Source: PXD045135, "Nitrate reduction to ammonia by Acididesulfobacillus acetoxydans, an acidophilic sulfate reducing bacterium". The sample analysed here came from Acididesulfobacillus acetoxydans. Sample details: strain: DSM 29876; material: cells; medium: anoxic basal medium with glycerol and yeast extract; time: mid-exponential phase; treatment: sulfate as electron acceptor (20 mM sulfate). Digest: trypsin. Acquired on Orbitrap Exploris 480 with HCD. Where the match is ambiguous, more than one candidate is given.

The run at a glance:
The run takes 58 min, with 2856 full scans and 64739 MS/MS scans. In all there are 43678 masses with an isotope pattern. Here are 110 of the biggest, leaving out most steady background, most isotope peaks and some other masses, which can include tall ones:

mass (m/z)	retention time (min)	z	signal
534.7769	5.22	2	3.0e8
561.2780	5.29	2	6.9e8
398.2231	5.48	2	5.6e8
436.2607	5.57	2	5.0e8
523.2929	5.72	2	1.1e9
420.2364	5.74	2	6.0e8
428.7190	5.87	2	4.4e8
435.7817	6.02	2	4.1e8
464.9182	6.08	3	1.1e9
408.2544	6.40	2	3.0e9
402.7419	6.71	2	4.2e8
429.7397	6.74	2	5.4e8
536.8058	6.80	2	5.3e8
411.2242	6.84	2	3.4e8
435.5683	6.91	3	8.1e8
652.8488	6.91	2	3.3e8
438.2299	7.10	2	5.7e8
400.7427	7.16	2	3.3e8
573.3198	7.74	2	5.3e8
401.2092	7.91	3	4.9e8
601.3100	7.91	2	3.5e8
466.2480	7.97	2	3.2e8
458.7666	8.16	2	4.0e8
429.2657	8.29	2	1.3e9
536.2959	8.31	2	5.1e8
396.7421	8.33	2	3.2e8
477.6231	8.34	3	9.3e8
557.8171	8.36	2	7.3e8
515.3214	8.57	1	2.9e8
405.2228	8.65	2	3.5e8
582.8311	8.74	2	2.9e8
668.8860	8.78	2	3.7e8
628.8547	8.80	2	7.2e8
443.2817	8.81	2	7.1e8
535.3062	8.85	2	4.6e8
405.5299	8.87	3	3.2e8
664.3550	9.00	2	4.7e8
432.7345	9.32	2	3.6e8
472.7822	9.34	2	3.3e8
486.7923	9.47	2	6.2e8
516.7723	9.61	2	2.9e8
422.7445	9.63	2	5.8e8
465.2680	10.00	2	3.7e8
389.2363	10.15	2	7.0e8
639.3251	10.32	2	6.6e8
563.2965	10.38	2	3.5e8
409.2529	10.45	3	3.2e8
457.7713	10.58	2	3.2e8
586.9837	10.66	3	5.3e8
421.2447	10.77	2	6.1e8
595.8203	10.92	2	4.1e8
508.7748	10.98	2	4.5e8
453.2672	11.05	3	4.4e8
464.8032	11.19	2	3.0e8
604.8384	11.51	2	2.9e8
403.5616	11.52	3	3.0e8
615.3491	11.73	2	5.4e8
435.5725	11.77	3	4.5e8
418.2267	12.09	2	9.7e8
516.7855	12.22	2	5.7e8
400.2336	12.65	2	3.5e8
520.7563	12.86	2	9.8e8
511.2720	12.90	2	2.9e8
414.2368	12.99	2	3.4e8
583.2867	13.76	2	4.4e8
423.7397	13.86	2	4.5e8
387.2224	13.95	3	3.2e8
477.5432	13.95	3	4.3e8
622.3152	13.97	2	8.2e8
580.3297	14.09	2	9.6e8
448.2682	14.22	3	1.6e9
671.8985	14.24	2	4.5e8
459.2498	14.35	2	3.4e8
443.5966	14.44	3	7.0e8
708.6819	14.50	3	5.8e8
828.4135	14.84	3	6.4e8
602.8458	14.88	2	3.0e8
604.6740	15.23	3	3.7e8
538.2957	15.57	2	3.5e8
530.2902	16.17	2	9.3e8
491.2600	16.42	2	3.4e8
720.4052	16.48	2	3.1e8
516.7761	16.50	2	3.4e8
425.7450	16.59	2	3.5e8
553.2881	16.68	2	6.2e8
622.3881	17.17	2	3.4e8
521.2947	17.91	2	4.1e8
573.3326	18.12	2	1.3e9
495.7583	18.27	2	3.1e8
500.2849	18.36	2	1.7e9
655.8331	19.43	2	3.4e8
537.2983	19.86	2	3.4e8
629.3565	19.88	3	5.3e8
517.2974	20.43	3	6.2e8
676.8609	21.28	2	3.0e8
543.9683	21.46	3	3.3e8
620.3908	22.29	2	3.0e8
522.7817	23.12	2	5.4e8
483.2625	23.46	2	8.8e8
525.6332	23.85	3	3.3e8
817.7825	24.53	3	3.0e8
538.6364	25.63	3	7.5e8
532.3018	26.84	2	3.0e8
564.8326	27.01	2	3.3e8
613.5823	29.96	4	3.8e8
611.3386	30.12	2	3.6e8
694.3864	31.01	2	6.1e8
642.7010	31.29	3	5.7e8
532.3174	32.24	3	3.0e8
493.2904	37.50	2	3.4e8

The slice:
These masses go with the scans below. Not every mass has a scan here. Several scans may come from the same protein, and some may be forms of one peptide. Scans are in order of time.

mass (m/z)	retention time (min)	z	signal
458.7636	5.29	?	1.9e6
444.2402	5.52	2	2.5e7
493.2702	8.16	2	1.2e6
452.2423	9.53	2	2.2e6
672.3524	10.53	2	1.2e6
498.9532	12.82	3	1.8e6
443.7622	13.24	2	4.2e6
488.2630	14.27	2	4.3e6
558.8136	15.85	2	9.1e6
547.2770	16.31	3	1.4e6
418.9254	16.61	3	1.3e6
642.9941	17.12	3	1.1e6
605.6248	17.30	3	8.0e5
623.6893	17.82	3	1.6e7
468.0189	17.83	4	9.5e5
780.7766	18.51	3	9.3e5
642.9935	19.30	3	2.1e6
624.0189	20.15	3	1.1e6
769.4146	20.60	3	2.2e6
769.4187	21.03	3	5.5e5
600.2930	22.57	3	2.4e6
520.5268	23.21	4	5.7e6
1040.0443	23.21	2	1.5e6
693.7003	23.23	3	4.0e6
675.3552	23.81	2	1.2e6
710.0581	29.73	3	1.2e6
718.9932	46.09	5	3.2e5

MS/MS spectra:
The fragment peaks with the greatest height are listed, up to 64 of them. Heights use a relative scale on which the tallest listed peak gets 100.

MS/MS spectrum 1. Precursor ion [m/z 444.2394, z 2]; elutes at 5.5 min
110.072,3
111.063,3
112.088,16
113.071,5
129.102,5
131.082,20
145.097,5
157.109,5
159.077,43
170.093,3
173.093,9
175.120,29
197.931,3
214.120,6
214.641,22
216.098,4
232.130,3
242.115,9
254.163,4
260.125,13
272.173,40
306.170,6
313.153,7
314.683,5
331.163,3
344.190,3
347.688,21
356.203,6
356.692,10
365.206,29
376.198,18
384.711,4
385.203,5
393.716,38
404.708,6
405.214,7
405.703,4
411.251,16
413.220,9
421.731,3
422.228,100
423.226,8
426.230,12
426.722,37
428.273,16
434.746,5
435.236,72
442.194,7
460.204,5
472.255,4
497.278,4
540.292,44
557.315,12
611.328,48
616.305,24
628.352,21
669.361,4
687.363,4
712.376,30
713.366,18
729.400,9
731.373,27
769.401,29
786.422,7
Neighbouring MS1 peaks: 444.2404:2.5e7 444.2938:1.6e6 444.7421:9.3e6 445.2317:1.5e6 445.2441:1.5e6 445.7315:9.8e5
Proposed peptide: TGTAERPR
Confidence in the match: 99%
Explained peaks:
175.120: y1
272.173: y2
428.273: y3
557.315: y4
628.352: y5
314.683: y5 2+
729.400: y6
365.206: y6 2+
786.422: y7
393.716: y7 2+
159.077: b2
260.125: b3
331.163: b4
460.204: b5
616.305: b6
713.366: b7
157.109: y1-H2O
254.163: y2-H2O
411.251: y3-NH3
540.292: y4-NH3
611.328: y5-NH3
306.170: y5-NH3 2+
712.376: y6-NH3
356.203: y6-H2O 2+
356.692: y6-NH3 2+
769.401: y7-NH3
384.711: y7-H2O 2+
385.203: y7-NH3 2+
242.115: b3-H2O
313.153: b4-H2O
442.194: b5-H2O
131.082: a2
232.130: a3
435.236: precursor-H2O 2+
145.097: TA-CO internal
173.093: TA internal
112.088: Imm-R-NH3

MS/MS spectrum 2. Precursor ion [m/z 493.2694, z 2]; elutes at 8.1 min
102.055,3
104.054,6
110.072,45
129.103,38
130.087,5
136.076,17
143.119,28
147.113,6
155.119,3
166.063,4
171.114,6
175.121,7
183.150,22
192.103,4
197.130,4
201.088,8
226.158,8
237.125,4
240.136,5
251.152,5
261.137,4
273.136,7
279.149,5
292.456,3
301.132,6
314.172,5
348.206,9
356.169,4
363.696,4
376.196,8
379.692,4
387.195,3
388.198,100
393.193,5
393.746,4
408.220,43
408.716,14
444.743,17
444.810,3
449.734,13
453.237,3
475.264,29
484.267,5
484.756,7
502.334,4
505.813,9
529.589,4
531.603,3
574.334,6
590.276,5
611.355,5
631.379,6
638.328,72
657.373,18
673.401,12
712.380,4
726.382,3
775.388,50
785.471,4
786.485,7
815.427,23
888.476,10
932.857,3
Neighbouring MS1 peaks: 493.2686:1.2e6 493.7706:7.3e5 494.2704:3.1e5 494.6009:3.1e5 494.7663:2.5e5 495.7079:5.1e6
Proposed peptide: PLHYVNSR
Confidence in the match: 99%
Explained peaks:
175.121: y1
376.196: y3
475.264: y4
638.328: y5
775.388: y6
388.198: y6 2+
888.476: y7
444.743: y7 2+
348.206: b3
379.692: y6-NH3 2+
183.150: a2
484.267: precursor-H2O 2+
484.756: precursor-NH3 2+
251.152: LH internal
273.136: HY-CO internal
301.132: HY internal
110.072: Imm-H
136.076: Imm-Y

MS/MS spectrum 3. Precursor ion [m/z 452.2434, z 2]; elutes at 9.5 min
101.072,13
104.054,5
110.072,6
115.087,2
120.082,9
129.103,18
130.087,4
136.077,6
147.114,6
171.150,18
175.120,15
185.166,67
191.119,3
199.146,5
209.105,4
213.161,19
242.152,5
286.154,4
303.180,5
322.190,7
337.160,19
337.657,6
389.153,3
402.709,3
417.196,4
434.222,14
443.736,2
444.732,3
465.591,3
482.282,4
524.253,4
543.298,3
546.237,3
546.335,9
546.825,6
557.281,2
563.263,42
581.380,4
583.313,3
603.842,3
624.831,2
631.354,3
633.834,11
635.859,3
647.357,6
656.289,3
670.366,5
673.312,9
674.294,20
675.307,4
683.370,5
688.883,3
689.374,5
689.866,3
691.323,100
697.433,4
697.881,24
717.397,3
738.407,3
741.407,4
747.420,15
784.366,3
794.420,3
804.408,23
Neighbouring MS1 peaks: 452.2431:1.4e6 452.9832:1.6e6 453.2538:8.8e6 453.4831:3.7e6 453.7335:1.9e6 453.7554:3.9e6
Proposed peptide: VLQEMQR
Confidence in the match: 99%
Explained peaks:
175.120: y1
303.180: y2
434.222: y3
563.263: y4
691.323: y5
804.408: y6
402.709: y6 2+
213.161: b2
286.154: y2-NH3
417.196: y3-NH3
546.237: y4-NH3
673.312: y5-H2O
674.294: y5-NH3
337.160: y5-H2O 2+
185.166: a2
242.152: LQ internal
389.153: QEM internal
101.072: Imm-Q
104.054: Imm-M

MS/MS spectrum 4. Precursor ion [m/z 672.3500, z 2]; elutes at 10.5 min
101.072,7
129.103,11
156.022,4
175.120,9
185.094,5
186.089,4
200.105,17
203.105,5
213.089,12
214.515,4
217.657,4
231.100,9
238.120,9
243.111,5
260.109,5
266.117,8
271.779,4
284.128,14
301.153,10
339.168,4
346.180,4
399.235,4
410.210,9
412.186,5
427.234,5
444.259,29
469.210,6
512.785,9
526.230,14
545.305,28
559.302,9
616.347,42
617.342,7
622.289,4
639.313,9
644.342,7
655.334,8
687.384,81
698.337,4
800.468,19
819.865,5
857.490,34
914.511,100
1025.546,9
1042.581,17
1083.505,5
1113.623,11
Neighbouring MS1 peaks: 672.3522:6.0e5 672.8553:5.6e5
Proposed peptide: ETAQGGLAATPTAR
Confidence in the match: 99%
Explained peaks:
175.120: y1
444.259: y4
545.305: y5
616.347: y6
687.384: y7
800.468: y8
857.490: y9
914.511: y10
1042.581: y11
231.100: b2
427.234: y4-NH3
1025.546: y11-NH3
512.785: y11-H2O 2+
213.089: b2-H2O
284.128: b3-H2O
412.186: b4-H2O
469.210: b5-H2O
526.230: b6-H2O
639.313: b7-H2O
203.105: a2
186.089: QG internal
200.105: AQ internal
243.111: QGG internal
301.153: TAQ internal
101.072: Imm-Q

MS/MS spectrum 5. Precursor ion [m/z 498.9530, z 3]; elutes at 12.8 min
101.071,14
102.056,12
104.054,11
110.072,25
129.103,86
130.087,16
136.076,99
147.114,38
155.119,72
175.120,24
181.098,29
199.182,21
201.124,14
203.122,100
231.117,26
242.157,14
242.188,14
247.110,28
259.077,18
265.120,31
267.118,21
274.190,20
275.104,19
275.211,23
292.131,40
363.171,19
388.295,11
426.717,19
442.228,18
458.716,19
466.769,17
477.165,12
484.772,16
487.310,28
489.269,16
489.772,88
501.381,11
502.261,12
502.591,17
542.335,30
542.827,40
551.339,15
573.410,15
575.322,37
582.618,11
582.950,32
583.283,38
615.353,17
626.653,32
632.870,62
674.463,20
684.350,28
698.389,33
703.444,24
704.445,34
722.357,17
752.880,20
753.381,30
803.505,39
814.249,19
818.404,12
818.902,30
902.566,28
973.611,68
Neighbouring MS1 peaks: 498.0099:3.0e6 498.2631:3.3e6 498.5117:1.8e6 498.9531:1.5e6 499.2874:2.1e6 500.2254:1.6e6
Proposed peptide: VMYQAVETGLKKK
Confidence in the match: 98%
Explained peaks:
147.114: y1
275.211: y2
573.410: y5
674.463: y6
803.505: y7
902.566: y8
973.611: y9
487.310: y9 2+
551.339: y10 2+
632.870: y11 2+
698.389: y12 2+
231.117: b2
129.103: y1-H2O
130.087: y1-NH3
542.335: y10-H2O 2+
542.827: y10-NH3 2+
203.122: a2
363.171: YQA internal
101.071: Imm-Q
102.056: Imm-E
104.054: Imm-M
136.076: Imm-Y

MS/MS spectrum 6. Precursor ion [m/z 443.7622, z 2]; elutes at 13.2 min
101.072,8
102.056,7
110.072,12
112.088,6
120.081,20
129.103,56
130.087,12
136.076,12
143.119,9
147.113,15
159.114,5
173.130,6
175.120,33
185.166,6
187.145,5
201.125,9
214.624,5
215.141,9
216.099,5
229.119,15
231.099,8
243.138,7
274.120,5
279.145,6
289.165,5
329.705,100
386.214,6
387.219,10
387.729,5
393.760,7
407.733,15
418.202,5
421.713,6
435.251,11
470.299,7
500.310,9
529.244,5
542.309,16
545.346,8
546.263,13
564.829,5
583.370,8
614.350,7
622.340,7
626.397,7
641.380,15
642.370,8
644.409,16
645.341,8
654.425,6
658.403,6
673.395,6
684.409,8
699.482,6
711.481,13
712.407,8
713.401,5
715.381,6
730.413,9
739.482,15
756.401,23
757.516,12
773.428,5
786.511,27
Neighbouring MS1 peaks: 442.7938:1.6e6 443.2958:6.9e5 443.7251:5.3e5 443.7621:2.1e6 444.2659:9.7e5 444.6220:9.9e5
Proposed peptide: LDVVRER
Confidence in the match: 65%
Explained peaks:
175.120: y1
658.403: y5
329.705: y5 2+
773.428: y6
387.219: y6 2+
229.119: b2
712.407: b6
542.309: y4-NH3
641.380: y5-NH3
756.401: y6-NH3
201.125: a2
684.409: a6
435.251: precursor-NH3 2+
102.056: Imm-E
112.088: Imm-R-NH3

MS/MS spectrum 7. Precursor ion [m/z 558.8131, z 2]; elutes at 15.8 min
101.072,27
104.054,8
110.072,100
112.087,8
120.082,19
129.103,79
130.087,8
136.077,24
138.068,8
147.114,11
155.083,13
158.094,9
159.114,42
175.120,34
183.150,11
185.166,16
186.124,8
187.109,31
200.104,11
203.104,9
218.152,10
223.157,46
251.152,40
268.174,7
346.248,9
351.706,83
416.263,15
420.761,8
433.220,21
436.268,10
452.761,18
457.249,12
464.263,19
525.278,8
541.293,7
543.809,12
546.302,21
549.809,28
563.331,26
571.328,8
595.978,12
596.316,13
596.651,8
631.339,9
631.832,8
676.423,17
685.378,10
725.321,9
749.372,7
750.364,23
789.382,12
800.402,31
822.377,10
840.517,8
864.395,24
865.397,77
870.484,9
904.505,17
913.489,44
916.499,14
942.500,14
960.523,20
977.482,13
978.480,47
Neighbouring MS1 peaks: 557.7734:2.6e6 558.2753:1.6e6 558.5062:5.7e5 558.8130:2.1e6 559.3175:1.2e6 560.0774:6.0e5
Proposed peptide: SVLDRISGGGR
Confidence in the match: 99%
Explained peaks:
175.120: y1
433.220: y5
546.302: y6
351.706: y7 2+
187.109: b2
571.328: b5
942.500: b10
158.094: y1-NH3
685.378: y7-NH3
800.402: y8-NH3
913.489: y9-NH3
457.249: y9-NH3 2+
159.114: a2
549.809: precursor-H2O 2+
112.087: Imm-R-NH3

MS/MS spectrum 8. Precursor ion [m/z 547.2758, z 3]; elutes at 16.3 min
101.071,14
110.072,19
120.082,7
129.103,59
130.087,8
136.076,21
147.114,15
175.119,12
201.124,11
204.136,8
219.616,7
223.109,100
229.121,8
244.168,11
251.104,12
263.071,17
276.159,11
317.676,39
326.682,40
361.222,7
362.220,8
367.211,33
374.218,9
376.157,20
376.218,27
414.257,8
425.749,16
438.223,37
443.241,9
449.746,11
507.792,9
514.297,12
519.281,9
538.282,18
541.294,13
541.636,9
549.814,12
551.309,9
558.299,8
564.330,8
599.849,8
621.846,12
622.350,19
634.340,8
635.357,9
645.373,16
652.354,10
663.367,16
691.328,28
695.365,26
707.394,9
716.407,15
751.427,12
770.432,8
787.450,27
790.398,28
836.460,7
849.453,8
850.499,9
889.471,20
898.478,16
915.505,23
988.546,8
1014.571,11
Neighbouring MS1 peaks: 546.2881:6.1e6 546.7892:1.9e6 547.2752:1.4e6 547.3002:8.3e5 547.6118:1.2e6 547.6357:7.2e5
Proposed peptide: SYM[+15.9949]DLVQAANQQKK
Confidence in the match: 99%
Explained peaks:
147.114: y1
645.373: y5
716.407: y6
787.450: y7
915.505: y8
1014.571: y9
507.792: y9 2+
564.330: y10 2+
621.846: y11 2+
695.365: y12 2+
251.104: b2
129.103: y1-H2O
130.087: y1-NH3
514.297: y4-NH3
898.478: y8-NH3
449.746: y8-NH3 2+
663.367: y12-CH4SO 2+
223.109: a2
376.157: M[+15.9949]DL internal
101.071: Imm-Q
136.076: Imm-Y
Looks chimeric with: RGSHITVVVGDKKED (3+, m/z 547.30): b4 438.223, y4 519.281, b5 551.309, b6 652.354, y6 691.328, b7 751.427, y7 790.398, b8 850.499, y8 889.471

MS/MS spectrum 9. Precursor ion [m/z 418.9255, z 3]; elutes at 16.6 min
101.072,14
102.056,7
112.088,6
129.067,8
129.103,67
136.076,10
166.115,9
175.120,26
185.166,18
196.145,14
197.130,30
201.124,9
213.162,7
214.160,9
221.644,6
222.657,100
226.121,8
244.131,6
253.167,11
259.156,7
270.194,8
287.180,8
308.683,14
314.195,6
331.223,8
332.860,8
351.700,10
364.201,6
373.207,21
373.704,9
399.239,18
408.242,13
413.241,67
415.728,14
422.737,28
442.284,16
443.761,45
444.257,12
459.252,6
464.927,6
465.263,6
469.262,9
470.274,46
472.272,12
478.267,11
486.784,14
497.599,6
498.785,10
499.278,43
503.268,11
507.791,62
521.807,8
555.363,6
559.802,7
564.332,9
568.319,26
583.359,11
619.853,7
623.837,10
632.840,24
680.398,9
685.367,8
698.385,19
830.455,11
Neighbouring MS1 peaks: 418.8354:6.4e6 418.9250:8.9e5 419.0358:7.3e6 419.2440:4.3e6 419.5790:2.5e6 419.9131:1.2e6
Proposed peptide: VLVIGGEGKGLGR
Confidence in the match: 90%
Explained peaks:
175.120: y1
830.455: y9
415.728: y9 2+
472.272: y10 2+
521.807: y11 2+
213.162: b2
185.166: a2
102.056: Imm-E
112.088: Imm-R-NH3

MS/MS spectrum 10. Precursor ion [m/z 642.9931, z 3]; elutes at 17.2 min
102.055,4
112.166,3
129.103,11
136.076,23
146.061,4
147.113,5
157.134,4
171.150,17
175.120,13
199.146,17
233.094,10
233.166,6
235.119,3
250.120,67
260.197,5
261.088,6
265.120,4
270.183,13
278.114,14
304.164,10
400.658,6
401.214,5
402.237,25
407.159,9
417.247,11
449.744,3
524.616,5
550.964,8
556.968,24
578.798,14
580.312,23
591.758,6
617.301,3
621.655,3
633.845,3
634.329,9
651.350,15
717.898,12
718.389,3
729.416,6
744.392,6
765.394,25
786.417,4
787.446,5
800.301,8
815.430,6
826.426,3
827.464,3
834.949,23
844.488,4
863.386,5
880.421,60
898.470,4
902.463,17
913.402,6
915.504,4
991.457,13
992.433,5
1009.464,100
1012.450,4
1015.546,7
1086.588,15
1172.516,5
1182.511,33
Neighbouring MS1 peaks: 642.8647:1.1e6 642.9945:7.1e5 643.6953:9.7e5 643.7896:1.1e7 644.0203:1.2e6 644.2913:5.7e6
Against scan 8, this peptide measures about 287.15 Da heavier. Shared peaks include scan 8's y1, y7 and y8.
Proposed peptide: M[+15.9949]RSYMDLVQAANQQKK
Confidence in the match: 70%
Lower-ranked matches: MRSYM[+15.9949]DLVQAANQQKK (15%)
Explained peaks for the first candidate:
147.113: y1
787.446: y7
915.504: y8
400.658: b6 2+
913.402: b7
129.103: y1-H2O
898.470: y8-NH3
449.744: y8-NH3 2+
621.655: precursor-CH4SO 3+
136.076: Imm-Y
Looks chimeric with: NYEDNAYLER (2+, m/z 643.79): y1 175.120, b2 278.114, y2 304.164, b3 407.159, y3 417.247, y4 580.312, y5 651.350, y6 765.394, y7 880.421, y8 1009.464

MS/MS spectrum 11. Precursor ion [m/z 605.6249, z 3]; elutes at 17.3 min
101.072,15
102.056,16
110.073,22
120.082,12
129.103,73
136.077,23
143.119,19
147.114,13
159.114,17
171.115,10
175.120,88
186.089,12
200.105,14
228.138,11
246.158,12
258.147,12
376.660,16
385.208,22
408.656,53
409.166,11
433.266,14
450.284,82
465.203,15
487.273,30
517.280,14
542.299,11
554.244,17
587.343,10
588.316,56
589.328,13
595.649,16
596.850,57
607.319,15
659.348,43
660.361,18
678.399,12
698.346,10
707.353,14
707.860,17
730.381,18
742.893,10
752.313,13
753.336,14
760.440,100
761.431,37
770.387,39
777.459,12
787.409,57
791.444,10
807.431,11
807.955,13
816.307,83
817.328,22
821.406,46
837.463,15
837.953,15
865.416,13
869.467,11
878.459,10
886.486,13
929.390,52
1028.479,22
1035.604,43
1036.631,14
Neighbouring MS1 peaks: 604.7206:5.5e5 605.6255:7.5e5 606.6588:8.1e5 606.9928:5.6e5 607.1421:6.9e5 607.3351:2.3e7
Proposed peptide: M[+15.9949]RSYM[+15.9949]DLVQAANQQK
Confidence in the match: 99%
Explained peaks:
147.114: y1
517.280: y4
588.316: y5
659.348: y6
787.409: y7
886.486: y8
554.244: b4
816.307: b6
408.656: b6 2+
929.390: b7
465.203: b7 2+
1028.479: b8
129.103: y1-H2O
258.147: y2-NH3
770.387: y7-NH3
869.467: y8-NH3
752.313: b6-CH4SO
101.072: Imm-Q
136.077: Imm-Y

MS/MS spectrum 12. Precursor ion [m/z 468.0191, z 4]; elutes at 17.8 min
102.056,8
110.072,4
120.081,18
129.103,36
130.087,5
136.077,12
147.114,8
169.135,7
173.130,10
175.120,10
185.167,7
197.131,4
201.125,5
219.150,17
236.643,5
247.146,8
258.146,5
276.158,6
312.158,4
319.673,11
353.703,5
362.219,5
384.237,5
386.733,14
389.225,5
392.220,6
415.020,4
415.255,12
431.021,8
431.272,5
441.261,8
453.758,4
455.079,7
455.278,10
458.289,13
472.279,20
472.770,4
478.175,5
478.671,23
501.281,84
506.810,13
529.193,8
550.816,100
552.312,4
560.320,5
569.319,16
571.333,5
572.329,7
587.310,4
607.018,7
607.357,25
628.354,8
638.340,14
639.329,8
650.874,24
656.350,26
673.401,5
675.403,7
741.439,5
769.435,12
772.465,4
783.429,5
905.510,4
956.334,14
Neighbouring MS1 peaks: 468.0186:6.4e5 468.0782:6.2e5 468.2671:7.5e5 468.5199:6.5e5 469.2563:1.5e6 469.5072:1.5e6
Proposed peptide: RLNGQSLVGDRLSGAVAR
Confidence in the match: 99%
Explained peaks:
175.120: y1
560.320: y6
673.401: y7
415.255: y8 2+
472.770: y9 2+
501.281: y10 2+
550.816: y11 2+
607.357: y12 2+
650.874: y13 2+
384.237: b3
441.261: b4
569.319: b5
656.350: b6
769.435: b7
276.158: b5-H2O 2+
638.340: b6-H2O
639.329: b6-NH3
319.673: b6-H2O 2+
628.354: a6
741.439: a7
173.130: SL-CO internal
201.125: SL internal
258.146: LSG internal

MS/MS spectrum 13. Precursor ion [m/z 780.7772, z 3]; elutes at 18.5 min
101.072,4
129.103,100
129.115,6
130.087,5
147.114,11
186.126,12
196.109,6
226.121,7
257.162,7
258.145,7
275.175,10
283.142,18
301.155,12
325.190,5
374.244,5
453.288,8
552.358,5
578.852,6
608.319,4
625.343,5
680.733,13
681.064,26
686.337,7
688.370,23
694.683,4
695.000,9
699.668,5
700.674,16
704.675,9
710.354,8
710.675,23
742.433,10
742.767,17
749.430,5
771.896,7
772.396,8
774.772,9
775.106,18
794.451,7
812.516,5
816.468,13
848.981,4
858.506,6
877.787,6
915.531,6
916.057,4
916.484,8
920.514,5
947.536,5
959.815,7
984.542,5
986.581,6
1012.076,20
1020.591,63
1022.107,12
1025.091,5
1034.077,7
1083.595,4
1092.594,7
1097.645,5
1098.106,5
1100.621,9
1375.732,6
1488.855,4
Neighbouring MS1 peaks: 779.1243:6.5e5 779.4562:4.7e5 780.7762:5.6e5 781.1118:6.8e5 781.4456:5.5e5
Proposed peptide: DGKPLNKVLFQNGLKGEQVQK
Confidence in the match: 99%
Explained peaks:
147.114: y1
275.175: y2
374.244: y3
688.370: y6
816.468: y7
986.581: y9
1100.621: y10
1375.732: y12
1488.855: y13
794.451: y14 2+
858.506: y15 2+
915.531: y16 2+
1020.591: y18 2+
680.733: y18 3+
301.155: b3
625.343: b6
129.103: y1-H2O
130.087: y1-NH3
257.162: y2-H2O
258.145: y2-NH3
1083.595: y10-NH3
1012.076: y18-NH3 2+
283.142: b3-H2O
608.319: b6-NH3
1025.091: b19-NH3 2+
774.772: precursor-H2O 3+
775.106: precursor-NH3 3+
325.190: PLN internal
453.288: KPLN internal
552.358: PLNKV internal
101.072: Imm-Q
681.064: y18 3+ iso1

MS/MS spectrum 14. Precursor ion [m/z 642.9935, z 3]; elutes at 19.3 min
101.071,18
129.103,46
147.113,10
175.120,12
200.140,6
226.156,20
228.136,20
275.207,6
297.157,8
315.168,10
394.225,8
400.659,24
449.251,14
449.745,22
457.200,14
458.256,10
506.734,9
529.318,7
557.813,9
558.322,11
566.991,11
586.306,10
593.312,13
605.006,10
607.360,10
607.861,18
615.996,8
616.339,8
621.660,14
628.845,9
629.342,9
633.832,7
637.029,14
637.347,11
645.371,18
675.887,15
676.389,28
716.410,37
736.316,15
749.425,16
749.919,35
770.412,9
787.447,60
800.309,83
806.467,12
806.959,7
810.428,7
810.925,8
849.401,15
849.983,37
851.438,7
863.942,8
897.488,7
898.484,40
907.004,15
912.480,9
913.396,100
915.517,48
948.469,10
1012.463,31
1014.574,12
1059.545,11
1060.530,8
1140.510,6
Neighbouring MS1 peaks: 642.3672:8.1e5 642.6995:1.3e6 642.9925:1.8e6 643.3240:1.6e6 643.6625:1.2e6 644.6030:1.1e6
Against scan 8, this peptide measures about 287.15 Da heavier. Shared peaks include that scan's y1, y5, y6, y7 and y9.
Proposed peptide: MRSYM[+15.9949]DLVQAANQQKK
Confidence in the match: 55%
Lower-ranked matches: M[+15.9949]RSYMDLVQAANQQKK (45%)
Explained peaks for the first candidate:
147.113: y1
275.207: y2
645.371: y5
716.410: y6
787.447: y7
394.225: y7 2+
458.256: y8 2+
1014.574: y9
800.309: b6
400.659: b6 2+
913.396: b7
457.200: b7 2+
1012.463: b8
506.734: b8 2+
129.103: y1-H2O
770.412: y7-NH3
898.484: y8-NH3
449.745: y8-NH3 2+
736.316: b6-CH4SO
849.401: b7-CH4SO
948.469: b8-CH4SO
621.660: precursor-CH4SO 3+
200.140: VQ-CO internal
228.136: VQ internal
101.071: Imm-Q

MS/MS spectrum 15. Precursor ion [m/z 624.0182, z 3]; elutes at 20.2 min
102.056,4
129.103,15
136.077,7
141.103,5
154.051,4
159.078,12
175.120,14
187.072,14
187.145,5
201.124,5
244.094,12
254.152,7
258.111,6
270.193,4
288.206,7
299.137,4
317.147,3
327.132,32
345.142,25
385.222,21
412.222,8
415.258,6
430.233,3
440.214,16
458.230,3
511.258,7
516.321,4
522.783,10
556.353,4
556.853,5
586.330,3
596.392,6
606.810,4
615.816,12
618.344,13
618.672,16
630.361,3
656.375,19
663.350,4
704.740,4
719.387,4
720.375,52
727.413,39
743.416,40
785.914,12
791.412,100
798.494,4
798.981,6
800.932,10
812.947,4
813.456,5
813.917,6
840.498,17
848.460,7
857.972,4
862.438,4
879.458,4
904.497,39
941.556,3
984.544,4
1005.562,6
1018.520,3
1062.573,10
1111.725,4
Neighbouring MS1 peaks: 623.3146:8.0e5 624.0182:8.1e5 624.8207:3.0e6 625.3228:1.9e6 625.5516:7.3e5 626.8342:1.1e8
Proposed peptide: RLN[+0.9840]GQSLVGDRLSGAVAR
Confidence in the match: 40%
Explained peaks:
175.120: y1
415.258: y8 2+
743.416: y15 2+
800.932: y16 2+
270.193: b2
385.222: b3
812.947: b16 2+
848.460: b17 2+
656.375: y7-NH3
984.544: y10-NH3
719.387: b14-NH3 2+
618.344: precursor-NH3 3+
813.456: b16 2+ iso1

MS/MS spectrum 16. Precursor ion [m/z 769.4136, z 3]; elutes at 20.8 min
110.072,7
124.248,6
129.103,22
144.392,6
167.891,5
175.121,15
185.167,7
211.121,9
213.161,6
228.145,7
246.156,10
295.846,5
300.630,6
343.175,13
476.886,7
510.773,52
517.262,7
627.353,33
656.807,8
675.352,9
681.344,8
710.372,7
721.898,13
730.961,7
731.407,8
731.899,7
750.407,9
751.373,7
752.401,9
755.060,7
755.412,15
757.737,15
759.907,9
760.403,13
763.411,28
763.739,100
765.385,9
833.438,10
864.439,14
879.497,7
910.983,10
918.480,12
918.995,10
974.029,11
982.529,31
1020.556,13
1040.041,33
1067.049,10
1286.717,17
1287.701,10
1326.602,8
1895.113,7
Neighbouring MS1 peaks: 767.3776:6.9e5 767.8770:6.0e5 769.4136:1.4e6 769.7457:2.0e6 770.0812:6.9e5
Proposed peptide: ARDKGIGQVVFDRGGNIYQGR
Confidence in the match: 90%
Explained peaks:
175.121: y1
864.439: y8
510.773: y9 2+
833.438: y15 2+
918.480: y17 2+
982.529: y18 2+
1040.041: y19 2+
228.145: b2
343.175: b3
721.898: b13 2+
750.407: b14 2+
974.029: b18 2+
211.121: b2-NH3
763.411: precursor-H2O 3+
763.739: precursor-NH3 3+

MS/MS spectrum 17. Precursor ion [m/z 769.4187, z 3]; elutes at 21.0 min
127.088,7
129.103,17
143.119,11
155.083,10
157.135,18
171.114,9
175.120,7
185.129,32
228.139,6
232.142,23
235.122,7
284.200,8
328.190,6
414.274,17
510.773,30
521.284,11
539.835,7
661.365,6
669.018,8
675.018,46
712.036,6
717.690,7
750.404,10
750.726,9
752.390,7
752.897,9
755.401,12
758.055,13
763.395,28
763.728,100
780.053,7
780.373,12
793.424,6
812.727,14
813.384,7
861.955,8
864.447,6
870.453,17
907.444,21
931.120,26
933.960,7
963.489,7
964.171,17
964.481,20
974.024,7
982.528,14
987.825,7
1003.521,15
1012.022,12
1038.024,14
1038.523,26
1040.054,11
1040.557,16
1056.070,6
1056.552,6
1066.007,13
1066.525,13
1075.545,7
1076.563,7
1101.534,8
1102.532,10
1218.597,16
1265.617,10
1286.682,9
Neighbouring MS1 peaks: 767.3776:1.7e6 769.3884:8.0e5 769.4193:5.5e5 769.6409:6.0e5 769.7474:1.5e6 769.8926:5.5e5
Same precursor as scan 16 and at about the same time. The peaks in common include scan 16's b14 2+, b18 2+, y1, y8, y9 2+, y18 2+ and y19 2+.
Proposed peptide: ARDKGIGQVVFDRGGNIYQGR
Confidence in the match: 90%
Explained peaks:
175.120: y1
232.142: y2
864.447: y8
510.773: y9 2+
982.528: y18 2+
1040.054: y19 2+
1286.682: b12
750.404: b14 2+
974.024: b18 2+
1038.024: b19 2+
1003.521: y9-NH3
1265.617: y11-NH3
763.395: precursor-H2O 3+
763.728: precursor-NH3 3+
1038.523: b19 2+ iso1
1040.557: y19 2+ iso1

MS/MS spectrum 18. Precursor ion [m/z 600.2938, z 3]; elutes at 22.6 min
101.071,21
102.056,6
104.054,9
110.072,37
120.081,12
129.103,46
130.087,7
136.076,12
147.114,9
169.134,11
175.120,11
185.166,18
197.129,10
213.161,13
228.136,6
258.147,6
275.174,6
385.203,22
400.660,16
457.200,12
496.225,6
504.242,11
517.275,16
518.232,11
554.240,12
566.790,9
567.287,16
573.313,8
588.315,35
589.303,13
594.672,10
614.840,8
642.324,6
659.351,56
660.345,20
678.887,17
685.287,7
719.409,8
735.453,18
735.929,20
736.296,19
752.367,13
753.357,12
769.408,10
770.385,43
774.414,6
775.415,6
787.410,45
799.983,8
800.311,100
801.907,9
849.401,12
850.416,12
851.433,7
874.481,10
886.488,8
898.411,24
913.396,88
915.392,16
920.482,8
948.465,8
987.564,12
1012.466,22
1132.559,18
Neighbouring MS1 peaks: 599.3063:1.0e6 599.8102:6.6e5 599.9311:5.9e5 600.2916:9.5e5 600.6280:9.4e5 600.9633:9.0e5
Against scan 11, this peptide measures about 15.99 Da lighter. Recurring here: scan 11's b4, y1, y4, y5, y6, y7 and y8. Shifted by that mass, divided by the ion's charge: that scan's b6 to 800.311, b6 2+ to 400.660, b7 to 913.396, b7 2+ to 457.200, b8 to 1012.466.
Proposed peptide: M[+15.9949]RSYMDLVQAANQQK
Confidence in the match: 85%
Lower-ranked matches: MRSYM[+15.9949]DLVQAANQQK (10%)
Explained peaks for the first candidate:
147.114: y1
275.174: y2
517.275: y4
588.315: y5
659.351: y6
787.410: y7
886.488: y8
554.240: b4
685.287: b5
800.311: b6
400.660: b6 2+
913.396: b7
457.200: b7 2+
1012.466: b8
129.103: y1-H2O
130.087: y1-NH3
258.147: y2-NH3
642.324: y6-NH3
770.385: y7-NH3
849.401: b7-CH4SO
948.465: b8-CH4SO
185.166: LV-CO internal
213.161: LV internal
228.136: VQ internal
101.071: Imm-Q
104.054: Imm-M
136.076: Imm-Y

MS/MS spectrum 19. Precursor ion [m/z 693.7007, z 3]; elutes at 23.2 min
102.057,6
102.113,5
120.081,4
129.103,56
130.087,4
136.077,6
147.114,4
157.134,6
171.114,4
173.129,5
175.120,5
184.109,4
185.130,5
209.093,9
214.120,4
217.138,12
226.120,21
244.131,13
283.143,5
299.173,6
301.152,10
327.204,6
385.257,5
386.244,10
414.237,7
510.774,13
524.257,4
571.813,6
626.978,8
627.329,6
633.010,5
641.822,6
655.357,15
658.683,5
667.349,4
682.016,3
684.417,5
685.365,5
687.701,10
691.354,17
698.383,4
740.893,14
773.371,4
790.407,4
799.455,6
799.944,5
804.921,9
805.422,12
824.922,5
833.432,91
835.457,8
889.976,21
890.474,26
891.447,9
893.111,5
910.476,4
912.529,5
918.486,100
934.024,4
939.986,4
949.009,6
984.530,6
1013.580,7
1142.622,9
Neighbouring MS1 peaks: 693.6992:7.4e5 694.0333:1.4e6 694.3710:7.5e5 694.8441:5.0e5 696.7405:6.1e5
Compared with scan 16, the neutral mass is about 227.14 Da lighter. Recurring here: that scan's y1, y9 2+, y15 2+ and y17 2+.
Proposed peptide: DKGIGQVVFDRGGNIYQGR
Confidence in the match: 99%
Explained peaks:
175.120: y1
510.774: y9 2+
641.822: y11 2+
691.354: y12 2+
740.893: y13 2+
804.921: y14 2+
833.432: y15 2+
889.976: y16 2+
918.486: y17 2+
655.357: y18 3+
244.131: b2
301.152: b3
414.237: b4
698.383: b7
824.922: y15-NH3 2+
226.120: b2-H2O
283.143: b3-H2O
386.244: a4
687.701: precursor-H2O 3+
171.114: GI internal
299.173: IGQ internal
327.204: QVV internal
120.081: Imm-F
136.077: Imm-Y
805.422: y14 2+ iso1
890.474: y16 2+ iso1

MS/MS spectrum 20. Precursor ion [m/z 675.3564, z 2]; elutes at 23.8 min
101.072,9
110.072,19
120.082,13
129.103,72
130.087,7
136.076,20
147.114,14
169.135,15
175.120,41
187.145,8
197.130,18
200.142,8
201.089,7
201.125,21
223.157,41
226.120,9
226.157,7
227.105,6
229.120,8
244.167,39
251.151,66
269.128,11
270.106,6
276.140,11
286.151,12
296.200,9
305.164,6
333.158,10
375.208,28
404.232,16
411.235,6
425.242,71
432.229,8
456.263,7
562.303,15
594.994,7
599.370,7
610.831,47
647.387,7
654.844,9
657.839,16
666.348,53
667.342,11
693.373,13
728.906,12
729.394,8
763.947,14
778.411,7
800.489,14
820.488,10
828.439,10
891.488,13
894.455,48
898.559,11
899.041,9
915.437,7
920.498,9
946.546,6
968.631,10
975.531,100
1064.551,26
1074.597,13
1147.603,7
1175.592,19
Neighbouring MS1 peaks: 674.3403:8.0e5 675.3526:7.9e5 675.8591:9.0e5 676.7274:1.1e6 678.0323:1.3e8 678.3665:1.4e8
Proposed peptide: ERGIPFQFAER
Confidence in the match: 95%
Explained peaks:
175.120: y1
894.455: y7
1064.551: y9
610.831: y10 2+
286.151: b2
456.263: b4
828.439: b7
1175.592: b10
269.128: b2-NH3
666.348: precursor-H2O 2+
101.072: Imm-Q
120.082: Imm-F

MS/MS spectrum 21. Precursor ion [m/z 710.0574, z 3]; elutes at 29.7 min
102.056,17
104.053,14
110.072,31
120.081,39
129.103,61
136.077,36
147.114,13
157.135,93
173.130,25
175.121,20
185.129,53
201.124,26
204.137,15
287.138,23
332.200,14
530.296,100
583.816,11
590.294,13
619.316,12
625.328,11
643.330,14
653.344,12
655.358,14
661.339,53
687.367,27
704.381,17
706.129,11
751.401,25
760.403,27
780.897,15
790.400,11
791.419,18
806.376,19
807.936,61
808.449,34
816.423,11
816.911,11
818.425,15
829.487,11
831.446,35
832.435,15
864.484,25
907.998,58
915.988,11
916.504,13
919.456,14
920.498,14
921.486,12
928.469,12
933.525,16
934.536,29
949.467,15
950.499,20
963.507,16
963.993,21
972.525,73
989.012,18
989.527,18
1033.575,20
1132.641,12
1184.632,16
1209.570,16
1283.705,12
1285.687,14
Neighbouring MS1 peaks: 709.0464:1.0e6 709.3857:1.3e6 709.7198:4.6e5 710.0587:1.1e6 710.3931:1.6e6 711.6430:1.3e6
Proposed peptide: ALESLLQGRDTLAVMPTGAGK
Confidence in the match: 99%
Explained peaks:
147.114: y1
204.137: y2
332.200: y4
530.296: y6
661.339: y7
760.403: y8
831.446: y9
687.367: y14 2+
751.401: y15 2+
807.936: y16 2+
864.484: y17 2+
907.998: y18 2+
972.525: y19 2+
185.129: b2
1184.632: b11
129.103: y1-H2O
643.330: y7-H2O
963.507: y19-H2O 2+
583.816: b11-H2O 2+
791.419: b15-NH3 2+
157.135: a2
704.381: precursor-NH3 3+
173.130: SL-CO internal
201.124: SL internal
287.138: TGAG internal
102.056: Imm-E
104.053: Imm-M

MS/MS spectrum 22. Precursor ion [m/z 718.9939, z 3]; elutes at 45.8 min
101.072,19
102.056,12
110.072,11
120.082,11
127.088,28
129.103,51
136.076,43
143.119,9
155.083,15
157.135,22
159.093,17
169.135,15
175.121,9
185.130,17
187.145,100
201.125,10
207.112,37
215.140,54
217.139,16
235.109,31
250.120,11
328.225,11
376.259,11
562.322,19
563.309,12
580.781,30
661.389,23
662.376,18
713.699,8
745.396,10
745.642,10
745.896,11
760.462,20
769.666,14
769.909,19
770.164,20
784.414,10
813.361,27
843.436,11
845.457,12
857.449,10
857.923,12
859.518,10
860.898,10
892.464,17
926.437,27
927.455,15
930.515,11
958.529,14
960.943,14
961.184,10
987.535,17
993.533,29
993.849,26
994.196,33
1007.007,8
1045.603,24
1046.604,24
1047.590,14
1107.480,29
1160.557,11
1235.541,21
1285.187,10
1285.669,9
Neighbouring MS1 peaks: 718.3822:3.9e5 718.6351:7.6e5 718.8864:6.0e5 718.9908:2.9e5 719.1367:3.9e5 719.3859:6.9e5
Proposed peptide: none found

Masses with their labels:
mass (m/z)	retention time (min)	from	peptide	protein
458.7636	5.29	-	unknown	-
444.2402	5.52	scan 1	TGTAERPR	rplR
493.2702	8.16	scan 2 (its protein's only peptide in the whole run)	PLHYVNSR	Stage III sporulation protein AA (A0A8S0X621) (rests on one peptide)
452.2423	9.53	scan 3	VLQEMQR	23S rRNA (Guanosine-2'-O-)-methyltransferase RlmB (A0A8S0Y1X7)
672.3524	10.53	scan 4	ETAQGGLAATPTAR	L-serine dehydratase (A0A8S0VY86)
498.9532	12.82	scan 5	VMYQAVETGLKKK	L-serine dehydratase (A0A8S0VY86)
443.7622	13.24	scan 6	LDVVRER (uncertain)	23S rRNA (Guanosine-2'-O-)-methyltransferase RlmB (A0A8S0Y1X7), if the peptide is right
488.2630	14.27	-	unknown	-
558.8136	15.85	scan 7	SVLDRISGGGR	23S rRNA (Guanosine-2'-O-)-methyltransferase RlmB (A0A8S0Y1X7)
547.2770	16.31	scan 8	SYM[+15.9949]DLVQAANQQKK	L-serine dehydratase (A0A8S0VY86)
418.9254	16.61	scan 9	VLVIGGEGKGLGR	23S rRNA (Guanosine-2'-O-)-methyltransferase RlmB (A0A8S0Y1X7)
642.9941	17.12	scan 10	M[+15.9949]RSYMDLVQAANQQKK (site uncertain)	L-serine dehydratase (A0A8S0VY86)
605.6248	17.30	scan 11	M[+15.9949]RSYM[+15.9949]DLVQAANQQK	L-serine dehydratase (A0A8S0VY86)
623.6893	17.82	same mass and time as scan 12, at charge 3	RLNGQSLVGDRLSGAVAR	L-serine dehydratase (A0A8S0VY86)
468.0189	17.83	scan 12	RLNGQSLVGDRLSGAVAR	L-serine dehydratase (A0A8S0VY86)
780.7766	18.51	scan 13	DGKPLNKVLFQNGLKGEQVQK	23S rRNA (Guanosine-2'-O-)-methyltransferase RlmB (A0A8S0Y1X7)
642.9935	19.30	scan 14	MRSYM[+15.9949]DLVQAANQQKK (site uncertain)	L-serine dehydratase (A0A8S0VY86)
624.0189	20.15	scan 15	RLN[+0.9840]GQSLVGDRLSGAVAR (only a guess)	L-serine dehydratase (A0A8S0VY86), if the peptide is right
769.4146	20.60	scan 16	ARDKGIGQVVFDRGGNIYQGR	rplR
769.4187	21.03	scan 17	ARDKGIGQVVFDRGGNIYQGR	rplR
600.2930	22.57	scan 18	M[+15.9949]RSYMDLVQAANQQK (site uncertain)	L-serine dehydratase (A0A8S0VY86)
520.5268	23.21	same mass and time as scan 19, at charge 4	DKGIGQVVFDRGGNIYQGR	rplR
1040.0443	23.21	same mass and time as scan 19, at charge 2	DKGIGQVVFDRGGNIYQGR	rplR
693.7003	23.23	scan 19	DKGIGQVVFDRGGNIYQGR	rplR
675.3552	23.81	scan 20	ERGIPFQFAER	23S rRNA (Guanosine-2'-O-)-methyltransferase RlmB (A0A8S0Y1X7)
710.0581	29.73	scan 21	ALESLLQGRDTLAVMPTGAGK	DNA helicase RecQ (A0A8S0Y2C7)
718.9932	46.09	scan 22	unknown	-

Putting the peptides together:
- Scans 1, 16, 17 and 19: 3 peptides of Large ribosomal subunit protein uL18 (rplR, A0A8S0XVA5). These scans cover residues 23-30 and 87-107 of its 122 residues.
- Scans 3, 7, 9, 13 and 20: 5 peptides of 23S rRNA (Guanosine-2'-O-)-methyltransferase RlmB (DEACI_0724, A0A8S0Y1X7). These scans cover residues 18-38, 45-66, 161-167 and 192-204 of its 246 residues. Scan 6 may belong here too.
- Scans 4, 5, 8, 10, 11, 12, 14 and 18: 6 peptides of L-serine dehydratase (DEACI_0848, A0A8S0VY86). These scans cover residues 1-16, 47-59, 78-95 and 267-280 of its 287 residues. Scan 15 may belong here too.